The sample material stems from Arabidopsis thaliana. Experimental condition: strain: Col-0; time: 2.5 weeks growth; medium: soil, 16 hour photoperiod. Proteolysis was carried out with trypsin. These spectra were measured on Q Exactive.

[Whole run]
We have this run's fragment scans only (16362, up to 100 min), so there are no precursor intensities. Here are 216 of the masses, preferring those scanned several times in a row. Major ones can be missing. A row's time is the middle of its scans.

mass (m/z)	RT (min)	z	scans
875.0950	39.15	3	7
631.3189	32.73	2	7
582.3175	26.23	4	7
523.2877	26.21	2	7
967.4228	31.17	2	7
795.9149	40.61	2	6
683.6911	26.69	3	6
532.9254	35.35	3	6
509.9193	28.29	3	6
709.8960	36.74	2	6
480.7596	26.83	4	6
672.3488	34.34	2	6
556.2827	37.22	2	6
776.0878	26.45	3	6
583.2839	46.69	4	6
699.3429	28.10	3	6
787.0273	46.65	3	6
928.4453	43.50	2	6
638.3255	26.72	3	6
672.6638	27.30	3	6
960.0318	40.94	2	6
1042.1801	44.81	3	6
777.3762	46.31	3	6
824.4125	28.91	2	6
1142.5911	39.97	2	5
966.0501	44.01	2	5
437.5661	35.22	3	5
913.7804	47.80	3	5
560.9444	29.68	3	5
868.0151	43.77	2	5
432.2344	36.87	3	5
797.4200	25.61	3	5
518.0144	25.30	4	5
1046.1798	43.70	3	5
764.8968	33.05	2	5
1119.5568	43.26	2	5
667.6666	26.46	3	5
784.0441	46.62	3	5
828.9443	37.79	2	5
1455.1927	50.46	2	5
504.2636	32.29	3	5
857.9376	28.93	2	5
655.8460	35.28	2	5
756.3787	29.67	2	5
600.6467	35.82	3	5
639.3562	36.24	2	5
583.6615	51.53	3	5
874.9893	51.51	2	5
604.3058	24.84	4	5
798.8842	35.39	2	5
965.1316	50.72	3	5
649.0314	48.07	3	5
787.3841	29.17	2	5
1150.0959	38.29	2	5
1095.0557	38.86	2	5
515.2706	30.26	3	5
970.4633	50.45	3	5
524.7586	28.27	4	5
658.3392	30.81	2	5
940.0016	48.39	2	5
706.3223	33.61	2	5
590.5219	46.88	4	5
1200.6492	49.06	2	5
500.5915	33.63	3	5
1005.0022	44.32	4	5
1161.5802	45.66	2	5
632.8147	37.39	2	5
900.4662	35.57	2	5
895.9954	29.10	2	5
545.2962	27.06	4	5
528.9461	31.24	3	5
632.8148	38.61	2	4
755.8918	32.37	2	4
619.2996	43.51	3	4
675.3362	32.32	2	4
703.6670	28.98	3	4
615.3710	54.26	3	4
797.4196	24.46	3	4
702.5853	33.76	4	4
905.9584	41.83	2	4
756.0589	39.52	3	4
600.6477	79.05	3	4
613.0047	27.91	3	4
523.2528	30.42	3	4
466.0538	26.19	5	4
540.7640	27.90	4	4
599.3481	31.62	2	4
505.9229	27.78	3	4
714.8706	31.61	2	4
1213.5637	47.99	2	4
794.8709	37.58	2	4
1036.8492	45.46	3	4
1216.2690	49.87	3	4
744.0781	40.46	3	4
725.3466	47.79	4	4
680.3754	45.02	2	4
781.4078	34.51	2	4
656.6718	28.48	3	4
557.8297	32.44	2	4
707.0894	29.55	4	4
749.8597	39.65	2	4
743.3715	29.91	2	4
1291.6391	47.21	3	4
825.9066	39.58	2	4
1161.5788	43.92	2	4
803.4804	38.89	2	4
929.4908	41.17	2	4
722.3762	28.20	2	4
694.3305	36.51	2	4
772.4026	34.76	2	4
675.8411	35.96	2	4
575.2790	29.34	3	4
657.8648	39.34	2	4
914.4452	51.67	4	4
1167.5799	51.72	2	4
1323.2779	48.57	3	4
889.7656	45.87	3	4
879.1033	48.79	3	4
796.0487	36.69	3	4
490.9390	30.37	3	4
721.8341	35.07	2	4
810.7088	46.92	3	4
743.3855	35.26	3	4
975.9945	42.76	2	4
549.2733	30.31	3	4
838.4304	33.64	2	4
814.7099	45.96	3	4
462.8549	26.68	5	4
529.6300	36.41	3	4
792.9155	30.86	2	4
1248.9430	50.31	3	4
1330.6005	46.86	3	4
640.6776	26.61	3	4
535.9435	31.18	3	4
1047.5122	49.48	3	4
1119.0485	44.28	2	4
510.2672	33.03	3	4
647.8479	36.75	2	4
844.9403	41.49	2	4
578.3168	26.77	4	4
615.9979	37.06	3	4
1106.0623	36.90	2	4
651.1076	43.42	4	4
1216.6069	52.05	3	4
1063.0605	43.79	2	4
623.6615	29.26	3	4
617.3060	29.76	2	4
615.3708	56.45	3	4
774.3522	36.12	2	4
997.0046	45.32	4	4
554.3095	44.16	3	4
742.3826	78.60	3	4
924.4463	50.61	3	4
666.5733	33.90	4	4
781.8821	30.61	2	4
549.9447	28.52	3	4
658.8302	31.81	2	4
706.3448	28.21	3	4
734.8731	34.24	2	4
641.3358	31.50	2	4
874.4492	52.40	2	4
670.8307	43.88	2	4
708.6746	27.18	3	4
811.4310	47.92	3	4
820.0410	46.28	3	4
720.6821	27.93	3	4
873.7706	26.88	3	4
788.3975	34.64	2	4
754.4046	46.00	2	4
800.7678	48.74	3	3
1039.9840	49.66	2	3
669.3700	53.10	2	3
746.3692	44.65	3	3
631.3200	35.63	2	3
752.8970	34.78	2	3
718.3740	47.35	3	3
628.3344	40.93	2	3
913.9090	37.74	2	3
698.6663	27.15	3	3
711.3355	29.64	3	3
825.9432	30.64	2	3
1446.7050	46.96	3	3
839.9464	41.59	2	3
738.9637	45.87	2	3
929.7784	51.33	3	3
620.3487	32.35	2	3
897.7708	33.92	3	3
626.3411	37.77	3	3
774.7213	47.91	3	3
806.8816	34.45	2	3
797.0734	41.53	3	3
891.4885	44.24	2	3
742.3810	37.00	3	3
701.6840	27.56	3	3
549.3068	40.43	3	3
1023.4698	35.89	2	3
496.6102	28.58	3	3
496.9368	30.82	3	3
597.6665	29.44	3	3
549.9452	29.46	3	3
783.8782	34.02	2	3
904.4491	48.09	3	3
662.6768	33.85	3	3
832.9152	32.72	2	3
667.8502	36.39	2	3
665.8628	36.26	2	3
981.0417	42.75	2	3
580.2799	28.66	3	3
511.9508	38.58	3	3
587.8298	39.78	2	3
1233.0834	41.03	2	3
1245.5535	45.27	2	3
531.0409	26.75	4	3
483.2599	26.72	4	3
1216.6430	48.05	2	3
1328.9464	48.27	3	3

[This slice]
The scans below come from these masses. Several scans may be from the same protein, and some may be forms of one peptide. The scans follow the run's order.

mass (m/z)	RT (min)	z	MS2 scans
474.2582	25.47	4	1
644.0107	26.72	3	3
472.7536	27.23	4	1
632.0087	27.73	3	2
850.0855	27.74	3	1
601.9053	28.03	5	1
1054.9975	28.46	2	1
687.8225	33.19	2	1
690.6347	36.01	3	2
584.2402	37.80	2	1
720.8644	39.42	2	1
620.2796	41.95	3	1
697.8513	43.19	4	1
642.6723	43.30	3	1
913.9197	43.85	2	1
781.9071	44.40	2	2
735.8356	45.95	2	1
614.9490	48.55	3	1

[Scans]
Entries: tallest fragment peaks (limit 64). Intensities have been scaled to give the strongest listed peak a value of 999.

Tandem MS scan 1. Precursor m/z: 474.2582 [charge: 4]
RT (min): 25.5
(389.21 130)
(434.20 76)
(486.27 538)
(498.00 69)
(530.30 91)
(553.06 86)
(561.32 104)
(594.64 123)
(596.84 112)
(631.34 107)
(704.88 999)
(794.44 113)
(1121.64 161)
What each peak is: y3 at 389.21, y4 at 486.27, b10 at 1121.64, b10(2+) at 561.32, b11(2+) at 596.84, b13(2+) at 704.88, b12-18(2+) at 631.34
Interpretation: [Formyl]-LDTKPVSRPVASEPVDR
Match confidence: doubtful
Competing matches: LDT[Formyl]KPVSRPVASEPVDR, doubtful; LDTK[Formyl]PVSRPVASEPVDR, doubtful
From: Light-regulated protein 1, chloroplastic (LIR1, Q96500), if the peptide is right

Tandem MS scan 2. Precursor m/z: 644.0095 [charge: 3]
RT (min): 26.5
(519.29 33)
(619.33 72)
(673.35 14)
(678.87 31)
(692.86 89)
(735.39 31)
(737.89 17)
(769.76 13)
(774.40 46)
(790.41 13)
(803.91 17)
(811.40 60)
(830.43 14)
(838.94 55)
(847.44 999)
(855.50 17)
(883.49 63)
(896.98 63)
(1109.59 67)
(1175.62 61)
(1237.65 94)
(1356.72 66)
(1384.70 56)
What each peak is: y6 at 811.40, y10 at 1175.62, y14(2+) at 847.44, y15(2+) at 896.98, b12(2+) at 673.35, y13-17(2+) at 790.41, y14-17(2+) at 838.94
Interpretation: HVPQHRPGPLPEQFYK
Match confidence: fairly confident
From: Probable NADH dehydrogenase [ubiquinone] 1 alpha subcomplex subunit 5, mitochondrial (At5g52840, Q9FLX7)

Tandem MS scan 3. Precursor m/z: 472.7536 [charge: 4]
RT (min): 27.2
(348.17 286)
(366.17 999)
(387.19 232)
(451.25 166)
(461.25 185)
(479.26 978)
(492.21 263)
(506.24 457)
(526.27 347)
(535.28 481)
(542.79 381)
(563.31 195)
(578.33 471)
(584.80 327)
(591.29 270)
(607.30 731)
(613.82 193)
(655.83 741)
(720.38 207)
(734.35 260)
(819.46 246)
What each peak is: y4 at 506.24, y5 at 607.30, y6 at 720.38, y7 at 819.46, y9(2+) at 542.79, y11(2+) at 655.83, b3 at 366.17, b4 at 479.26, b5 at 578.33, b9(2+) at 535.28, b10(2+) at 584.80, y3-18 at 387.19, b3-18 at 348.17, b4-18 at 461.25, b9-18(2+) at 526.27, internal PEHQV at 591.29
Interpretation: EHVLVPEHQVLTTEEK
Match confidence: confident
From: DNA-directed RNA polymerases II and IV subunit 5A (NRPB5A, O81098)

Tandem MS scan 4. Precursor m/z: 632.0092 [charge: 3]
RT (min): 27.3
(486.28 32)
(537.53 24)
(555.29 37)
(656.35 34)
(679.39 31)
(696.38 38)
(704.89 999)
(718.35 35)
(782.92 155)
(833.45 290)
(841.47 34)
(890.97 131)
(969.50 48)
What each peak is: y9 at 969.50, y12(2+) at 656.35, y14(2+) at 782.92, y15(2+) at 833.45, y16(2+) at 890.97, b13(2+) at 704.89, y13-17(2+) at 696.38
Interpretation: LDTK[Formyl]PVSRPVASEPVDR
Match confidence: doubtful
Competing matches: LDT[Formyl]KPVSRPVASEPVDR, doubtful
From: Light-regulated protein 1, chloroplastic (LIR1, Q96500), if the peptide is right

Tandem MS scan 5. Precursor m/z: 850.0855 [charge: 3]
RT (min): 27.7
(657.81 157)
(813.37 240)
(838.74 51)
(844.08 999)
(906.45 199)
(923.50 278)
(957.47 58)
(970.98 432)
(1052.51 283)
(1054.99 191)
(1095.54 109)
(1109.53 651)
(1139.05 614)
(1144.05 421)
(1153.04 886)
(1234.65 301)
What each peak is: y10(2+) at 657.81, y13(2+) at 813.37, y18(2+) at 1054.99, b9 at 923.50, b12 at 1234.65, b16(2+) at 906.45, b17(2+) at 970.98, b18(2+) at 1052.51, b19(2+) at 1109.53, b20(2+) at 1153.04, b20-18(2+) at 1144.05, precursor-18(3+) at 844.08
Interpretation: PVSRPVASEPVDREYEEYNSPK
Match confidence: fairly confident
From: Light-regulated protein 1, chloroplastic (LIR1, Q96500)

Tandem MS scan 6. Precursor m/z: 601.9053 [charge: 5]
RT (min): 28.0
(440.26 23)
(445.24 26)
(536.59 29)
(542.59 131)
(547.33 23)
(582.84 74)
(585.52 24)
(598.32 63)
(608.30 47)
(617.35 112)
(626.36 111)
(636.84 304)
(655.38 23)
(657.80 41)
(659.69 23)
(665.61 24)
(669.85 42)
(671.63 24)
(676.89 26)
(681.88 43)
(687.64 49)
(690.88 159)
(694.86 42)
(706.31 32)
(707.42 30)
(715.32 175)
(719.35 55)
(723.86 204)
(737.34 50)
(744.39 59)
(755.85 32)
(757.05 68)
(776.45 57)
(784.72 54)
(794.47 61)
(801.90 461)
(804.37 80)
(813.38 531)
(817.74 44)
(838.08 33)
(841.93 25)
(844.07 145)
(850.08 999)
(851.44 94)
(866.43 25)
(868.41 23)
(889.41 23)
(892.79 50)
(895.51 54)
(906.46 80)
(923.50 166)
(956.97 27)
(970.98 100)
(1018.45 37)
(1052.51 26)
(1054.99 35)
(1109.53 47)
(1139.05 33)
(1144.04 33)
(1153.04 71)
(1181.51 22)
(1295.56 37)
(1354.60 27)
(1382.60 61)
Relative to scan 5, this peptide measures about 457.26 Da heavier. Shared peaks include that scan's y10(2+), y13(2+) and y18(2+).
What each peak is: y4 at 445.24, y5 at 608.30, y6 at 737.34, y10(2+) at 657.80, y11(2+) at 715.32, y13(2+) at 813.38, y13(3+) at 542.59, y18(2+) at 1054.99, y20(3+) at 784.72, y21(3+) at 817.74, y22(3+) at 850.08, y23(3+) at 892.79, b10(2+) at 547.33, b11(2+) at 582.84, b12(2+) at 626.36, b13(2+) at 690.88, b18(3+) at 659.69, b20(3+) at 757.05, y6-18 at 719.35, y11-18(2+) at 706.31, y12-18(2+) at 755.85, y13-18(2+) at 804.37, b8-18(2+) at 440.26, b12-18(2+) at 617.35, b13-18(2+) at 681.88
Interpretation: LDTKPVSRPVASEPVDREYEEYNSPK
Match confidence: confident
From: Light-regulated protein 1, chloroplastic (LIR1, Q96500)

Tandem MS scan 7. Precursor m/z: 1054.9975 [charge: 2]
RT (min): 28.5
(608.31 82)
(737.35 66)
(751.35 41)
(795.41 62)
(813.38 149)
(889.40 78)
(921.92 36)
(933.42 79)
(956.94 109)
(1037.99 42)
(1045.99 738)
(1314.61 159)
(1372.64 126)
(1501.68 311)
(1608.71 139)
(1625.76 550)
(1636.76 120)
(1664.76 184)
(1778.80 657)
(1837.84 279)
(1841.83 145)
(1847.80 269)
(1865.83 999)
Compared with scan 5, this peptide measures about 439.25 Da lighter. Shared peaks include that scan's y13(2+). Shifted by that mass, divided by the ion's charge: that scan's b17(2+) to 751.35 (b13(2+) here), b20(2+) to 933.42 (b16(2+) here).
What each peak is: y5 at 608.31, y6 at 737.35, y10 at 1314.61, y13 at 1625.76, y13(2+) at 813.38, y15 at 1841.83, y16(2+) at 956.94, b12 at 1372.64, b13 at 1501.68, b13(2+) at 751.35, b14 at 1664.76, b15 at 1778.80, b16 at 1865.83, b16(2+) at 933.42, y13-17 at 1608.71, b16-18 at 1847.80, a14 at 1636.76, a16 at 1837.84, precursor-18(2+) at 1045.99
Interpretation: PVASEPVDREYEEYNSPK
Match confidence: confident
From: Light-regulated protein 1, chloroplastic (LIR1, Q96500)

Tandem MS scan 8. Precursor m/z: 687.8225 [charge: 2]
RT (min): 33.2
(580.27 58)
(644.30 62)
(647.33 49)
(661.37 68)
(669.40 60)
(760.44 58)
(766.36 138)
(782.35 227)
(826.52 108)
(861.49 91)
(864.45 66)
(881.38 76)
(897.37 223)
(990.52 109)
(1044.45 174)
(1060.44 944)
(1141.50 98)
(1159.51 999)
What each peak is: y4 at 580.27, y5 at 782.35, y6 at 897.37, y7 at 1060.44, y8 at 1159.51, y9(2+) at 644.30, y8-18 at 1141.50
Interpretation: SKVYDW[Oxidation]FEER
Match confidence: leaning
From: Cytochrome b6 (petB, P56773), if the peptide is right

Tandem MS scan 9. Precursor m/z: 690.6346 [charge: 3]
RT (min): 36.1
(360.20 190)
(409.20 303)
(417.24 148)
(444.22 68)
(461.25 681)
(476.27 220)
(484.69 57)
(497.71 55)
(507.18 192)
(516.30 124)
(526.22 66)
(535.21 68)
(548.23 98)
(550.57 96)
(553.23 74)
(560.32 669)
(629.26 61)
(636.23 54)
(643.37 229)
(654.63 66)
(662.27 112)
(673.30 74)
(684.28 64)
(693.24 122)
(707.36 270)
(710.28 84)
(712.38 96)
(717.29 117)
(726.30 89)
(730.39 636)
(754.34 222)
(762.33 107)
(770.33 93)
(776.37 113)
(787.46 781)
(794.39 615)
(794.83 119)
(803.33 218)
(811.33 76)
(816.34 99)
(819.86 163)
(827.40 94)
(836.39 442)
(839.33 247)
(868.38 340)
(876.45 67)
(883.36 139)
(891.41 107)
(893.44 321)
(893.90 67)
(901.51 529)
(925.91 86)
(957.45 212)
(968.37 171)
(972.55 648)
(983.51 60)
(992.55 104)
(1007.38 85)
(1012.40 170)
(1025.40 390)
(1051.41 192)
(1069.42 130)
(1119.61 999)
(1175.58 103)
What each peak is: y3 at 360.20, y4 at 461.25, y5 at 560.32, y6 at 707.36, y7 at 794.39, y8 at 957.45, y13(2+) at 770.33, b8 at 883.36, b9 at 1012.40, y4-17 at 444.22, y7-64 at 730.39, y7-18 at 776.37, y11-17(2+) at 662.27
Interpretation: AFNPTQAEETYSM[Oxidation]VTANR with an aluminium ion in place of three protons (+23.958 Da); the site is not settled
Match confidence: fairly confident
From: Photosystem II D2 protein (psbD, P56761)

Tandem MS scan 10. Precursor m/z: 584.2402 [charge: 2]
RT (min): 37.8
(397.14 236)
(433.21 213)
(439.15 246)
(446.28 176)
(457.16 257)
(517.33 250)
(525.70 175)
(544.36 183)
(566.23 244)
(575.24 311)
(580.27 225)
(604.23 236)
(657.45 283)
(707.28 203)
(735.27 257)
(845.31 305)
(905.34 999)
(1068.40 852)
What each peak is: y3 at 433.21, y4 at 580.27, y6 at 905.34, y7 at 1068.40, b5 at 735.27, y7-18(2+) at 525.70, a5 at 707.28, precursor-18(2+) at 575.24
Interpretation: VYDWFEER and an aluminium ion in place of three protons (+23.958 Da), position not fixed by the fragments
Match confidence: fairly confident
From: Cytochrome b6 (petB, P56773)

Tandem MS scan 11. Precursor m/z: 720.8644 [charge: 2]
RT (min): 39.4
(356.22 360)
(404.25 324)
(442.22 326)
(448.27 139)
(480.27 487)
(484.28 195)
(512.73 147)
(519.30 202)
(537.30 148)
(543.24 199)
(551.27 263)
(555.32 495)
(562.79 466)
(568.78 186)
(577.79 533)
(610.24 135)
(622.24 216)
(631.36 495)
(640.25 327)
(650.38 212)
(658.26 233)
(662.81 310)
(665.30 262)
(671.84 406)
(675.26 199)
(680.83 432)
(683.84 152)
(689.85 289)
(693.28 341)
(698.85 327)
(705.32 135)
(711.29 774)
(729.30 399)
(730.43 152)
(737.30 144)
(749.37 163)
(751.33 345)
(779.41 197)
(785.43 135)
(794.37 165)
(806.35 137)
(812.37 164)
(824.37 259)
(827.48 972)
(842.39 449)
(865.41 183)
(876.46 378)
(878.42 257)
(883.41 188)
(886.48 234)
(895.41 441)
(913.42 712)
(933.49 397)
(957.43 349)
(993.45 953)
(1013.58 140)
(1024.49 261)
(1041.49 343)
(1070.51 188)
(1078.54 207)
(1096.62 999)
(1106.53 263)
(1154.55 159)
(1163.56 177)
What each peak is: y9 at 957.43, b3 at 356.22, b4 at 484.28, b5 at 555.32, b8 at 878.42, b9 at 993.45, b10 at 1106.53, b5-18 at 537.30, b6-18 at 650.38, a10 at 1078.54
Interpretation: LEIQAIADDITSK + an aluminium ion in place of three protons (+23.958 Da) (site open)
Match confidence: fairly confident
From: Cytochrome b6 (petB, P56773)

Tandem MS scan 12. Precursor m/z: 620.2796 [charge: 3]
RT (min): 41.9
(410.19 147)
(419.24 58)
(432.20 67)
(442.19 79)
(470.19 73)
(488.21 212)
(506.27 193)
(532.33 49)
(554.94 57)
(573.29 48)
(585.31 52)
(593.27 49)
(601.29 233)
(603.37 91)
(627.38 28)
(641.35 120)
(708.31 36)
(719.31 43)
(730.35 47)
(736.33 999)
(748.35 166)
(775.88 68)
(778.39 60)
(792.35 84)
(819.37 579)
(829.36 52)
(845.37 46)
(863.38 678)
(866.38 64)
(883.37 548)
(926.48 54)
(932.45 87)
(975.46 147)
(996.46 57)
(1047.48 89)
What each peak is: y3 at 506.27, y5 at 736.33, y6 at 883.37, y6(2+) at 442.19, y7 at 996.46, b5 at 601.29, b6 at 748.35, b7 at 863.38, b7(2+) at 432.20, y6-64 at 819.37, y6-64(2+) at 410.19, y7-64 at 932.45, y8-64 at 1047.48, b4-18 at 470.19, b6-18 at 730.35, b7-18 at 845.37, a5 at 573.29
Interpretation: DEKDLFDIM[Oxidation]DDW[Dioxidation]LR
Match confidence: tentative
From: Photosystem II D2 protein (psbD, P56761), if the peptide is right

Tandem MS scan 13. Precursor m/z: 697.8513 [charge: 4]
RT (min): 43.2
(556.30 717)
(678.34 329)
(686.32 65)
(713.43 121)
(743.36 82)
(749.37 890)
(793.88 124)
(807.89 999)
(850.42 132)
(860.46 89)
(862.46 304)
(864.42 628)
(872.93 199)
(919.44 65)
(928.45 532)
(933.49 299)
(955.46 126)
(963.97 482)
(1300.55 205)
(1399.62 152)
What each peak is: y6 at 678.34, y7 at 749.37, y8 at 862.46, y9 at 933.49, b11(2+) at 743.36, b12(2+) at 807.89, b13(2+) at 864.42, b14(2+) at 928.45, b15(2+) at 963.97, b15-17(2+) at 955.46
Interpretation: SKVYDW[Dioxidation]FEERLEIQAIADDITSK
Match confidence: doubtful
From: Cytochrome b6 (petB, P56773), if the peptide is right

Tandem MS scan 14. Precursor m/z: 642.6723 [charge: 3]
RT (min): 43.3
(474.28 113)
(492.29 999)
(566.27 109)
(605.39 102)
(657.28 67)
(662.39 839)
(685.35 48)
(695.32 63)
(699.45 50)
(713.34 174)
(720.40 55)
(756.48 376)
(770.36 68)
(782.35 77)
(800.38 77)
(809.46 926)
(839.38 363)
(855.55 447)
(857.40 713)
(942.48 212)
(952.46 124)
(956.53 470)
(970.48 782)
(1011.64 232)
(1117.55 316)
What each peak is: y4 at 492.29, y6 at 662.39, y7 at 809.46, y8 at 956.53, b5 at 566.27, b6 at 713.34, b7 at 800.38, b8 at 857.40, b9 at 970.48, b10 at 1117.55, b6-18 at 695.32, b7-18 at 782.35, b8-18 at 839.38, b9-18 at 952.46, a6 at 685.35, a9 at 942.48
Interpretation: TVHNNFSGLFFGLPFTK
Match confidence: confident
From: Rhodanese-like domain-containing protein 9, chloroplastic (STR9, O48529)

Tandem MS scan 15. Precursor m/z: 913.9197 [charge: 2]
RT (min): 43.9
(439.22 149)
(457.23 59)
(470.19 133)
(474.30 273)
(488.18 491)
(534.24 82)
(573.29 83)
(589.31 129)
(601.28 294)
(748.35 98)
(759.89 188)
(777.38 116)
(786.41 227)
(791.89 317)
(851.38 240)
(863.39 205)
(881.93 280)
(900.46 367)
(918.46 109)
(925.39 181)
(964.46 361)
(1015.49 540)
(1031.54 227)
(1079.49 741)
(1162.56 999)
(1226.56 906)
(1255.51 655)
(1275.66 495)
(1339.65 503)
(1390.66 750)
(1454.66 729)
What each peak is: y4 at 589.31, y6 at 851.38, y7 at 964.46, y8 at 1079.49, y9 at 1226.56, y10 at 1339.65, y11 at 1454.66, y12(2+) at 791.89, b5 at 601.28, b6 at 748.35, b7 at 863.39, y7-64 at 900.46, y8-64 at 1015.49, y9-64 at 1162.56, y12-64(2+) at 759.89, b4-18 at 470.19, a5 at 573.29, precursor-64(2+) at 881.93
Interpretation: DEKDLFDIM[Oxidation]DDWLR
Match confidence: confident
From: Photosystem II D2 protein (psbD, P56761)

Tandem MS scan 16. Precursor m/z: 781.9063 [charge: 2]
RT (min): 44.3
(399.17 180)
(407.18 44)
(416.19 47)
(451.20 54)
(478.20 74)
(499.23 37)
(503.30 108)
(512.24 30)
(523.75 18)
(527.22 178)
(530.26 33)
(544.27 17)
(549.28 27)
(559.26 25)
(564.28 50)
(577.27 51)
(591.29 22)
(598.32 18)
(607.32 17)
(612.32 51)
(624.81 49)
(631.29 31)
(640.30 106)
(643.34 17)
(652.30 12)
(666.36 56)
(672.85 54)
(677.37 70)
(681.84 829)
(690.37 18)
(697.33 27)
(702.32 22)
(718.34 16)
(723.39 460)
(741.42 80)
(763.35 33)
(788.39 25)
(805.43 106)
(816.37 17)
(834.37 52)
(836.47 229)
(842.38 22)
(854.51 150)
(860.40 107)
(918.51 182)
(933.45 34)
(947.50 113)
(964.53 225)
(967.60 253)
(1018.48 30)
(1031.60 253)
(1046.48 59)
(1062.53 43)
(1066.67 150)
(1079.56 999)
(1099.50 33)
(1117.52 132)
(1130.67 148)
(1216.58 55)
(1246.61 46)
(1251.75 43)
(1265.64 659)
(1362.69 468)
What each peak is: y4 at 503.30, y5 at 666.36, y6 at 723.39, y7 at 836.47, y8 at 964.53, y9 at 1079.56, y10 at 1265.64, y11 at 1362.69, y11(2+) at 681.84, y8-17 at 947.50, y9-17 at 1062.53, y10-17(2+) at 624.81, y11-18(2+) at 672.85, internal PWD at 399.17, internal PWDQ at 527.22, internal PWDQIG at 697.33
Interpretation: SLPWDQIGYWAVK
Match confidence: confident
From: Cytochrome b6 (petB, P56773)

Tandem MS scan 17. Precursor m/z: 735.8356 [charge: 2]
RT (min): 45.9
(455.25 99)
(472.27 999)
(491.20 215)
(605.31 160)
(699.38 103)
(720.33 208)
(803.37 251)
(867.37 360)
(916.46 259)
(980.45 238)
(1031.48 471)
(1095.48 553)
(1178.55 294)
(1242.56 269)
What each peak is: y4 at 605.31, y5 at 720.33, y6 at 867.37, y7 at 980.45, y8 at 1095.48, y9 at 1242.56, y3-18 at 472.27, y6-64 at 803.37, y7-64 at 916.46, y8-64 at 1031.48, y9-64 at 1178.55
Interpretation: DLFDIM[Oxidation]DDW[Oxidation]LR
Match confidence: leaning
From: Photosystem II D2 protein (psbD, P56761), if the peptide is right

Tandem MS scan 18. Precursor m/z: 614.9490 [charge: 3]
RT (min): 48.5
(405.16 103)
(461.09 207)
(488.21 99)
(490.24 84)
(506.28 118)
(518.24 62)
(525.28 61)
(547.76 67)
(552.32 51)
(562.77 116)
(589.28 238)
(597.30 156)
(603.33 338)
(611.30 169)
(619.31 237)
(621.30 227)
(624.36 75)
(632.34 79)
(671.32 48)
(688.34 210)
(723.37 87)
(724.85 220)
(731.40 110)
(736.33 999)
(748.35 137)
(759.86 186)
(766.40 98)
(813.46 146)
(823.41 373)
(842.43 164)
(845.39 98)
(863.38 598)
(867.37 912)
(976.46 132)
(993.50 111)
Relative to scan 15, the neutral mass is about 16.00 Da heavier. Shared peaks include that scan's b6 and b7. Moved by the same mass: scan 15's y6 to 867.37.
What each peak is: y3 at 506.28, y4 at 621.30, y5 at 736.33, y6 at 867.37, b4 at 488.21, b6 at 748.35, b7 at 863.38, b8 at 976.46
Interpretation: DEKDLFDIMDDW[Dioxidation]LR
Match confidence: fairly confident
From: Photosystem II D2 protein (psbD, P56761)

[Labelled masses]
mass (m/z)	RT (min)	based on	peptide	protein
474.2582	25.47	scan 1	[Formyl]-LDTKPVSRPVASEPVDR (only a guess)	LIR1, if the peptide is right
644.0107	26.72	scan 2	HVPQHRPGPLPEQFYK	At5g52840
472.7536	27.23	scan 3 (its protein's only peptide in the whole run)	EHVLVPEHQVLTTEEK	NRPB5A (rests on one peptide)
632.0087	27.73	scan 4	LDTK[Formyl]PVSRPVASEPVDR (only a guess)	LIR1, if the peptide is right
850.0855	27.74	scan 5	PVSRPVASEPVDREYEEYNSPK	LIR1
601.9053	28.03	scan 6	LDTKPVSRPVASEPVDREYEEYNSPK	LIR1
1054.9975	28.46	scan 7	PVASEPVDREYEEYNSPK	LIR1
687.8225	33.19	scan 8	SKVYDW[Oxidation]FEER (uncertain)	petB, if the peptide is right
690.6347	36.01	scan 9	AFNPTQAEETYSM[Oxidation]VTANR plus an aluminium ion in place of three protons (+23.958 Da), site not determined	psbD
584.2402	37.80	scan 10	VYDWFEER plus an aluminium ion in place of three protons (+23.958 Da), site not determined	petB
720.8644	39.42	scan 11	LEIQAIADDITSK and an aluminium ion in place of three protons (+23.958 Da), position not fixed by the fragments	petB
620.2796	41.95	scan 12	DEKDLFDIM[Oxidation]DDW[Dioxidation]LR (only a guess)	psbD, if the peptide is right
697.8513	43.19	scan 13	SKVYDW[Dioxidation]FEERLEIQAIADDITSK (only a guess)	petB, if the peptide is right
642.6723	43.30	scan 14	TVHNNFSGLFFGLPFTK	STR9
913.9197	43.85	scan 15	DEKDLFDIM[Oxidation]DDWLR	psbD
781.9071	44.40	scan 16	SLPWDQIGYWAVK	petB
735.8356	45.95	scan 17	DLFDIM[Oxidation]DDW[Oxidation]LR (uncertain)	psbD, if the peptide is right
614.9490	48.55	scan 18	DEKDLFDIMDDW[Dioxidation]LR	psbD

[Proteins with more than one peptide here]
- Scans 5, 6 and 7: 3 peptides of Light-regulated protein 1, chloroplastic (LIR1, Q96500). These scans cover residues 91-116 of its 141 residues. Scans 1 and 4 may belong here too.
- Scans 9, 15 and 18: 2 peptides of Photosystem II D2 protein (psbD, P56761). These scans cover residues 11-24 and 235-252 of its 353 residues. Scans 12 and 17 may belong here too.
- Scans 10, 11 and 16: 3 peptides of Cytochrome b6 (petB, P56773). These scans cover residues 4-24 and 137-149 of its 215 residues. Scans 8 and 13 may belong here too.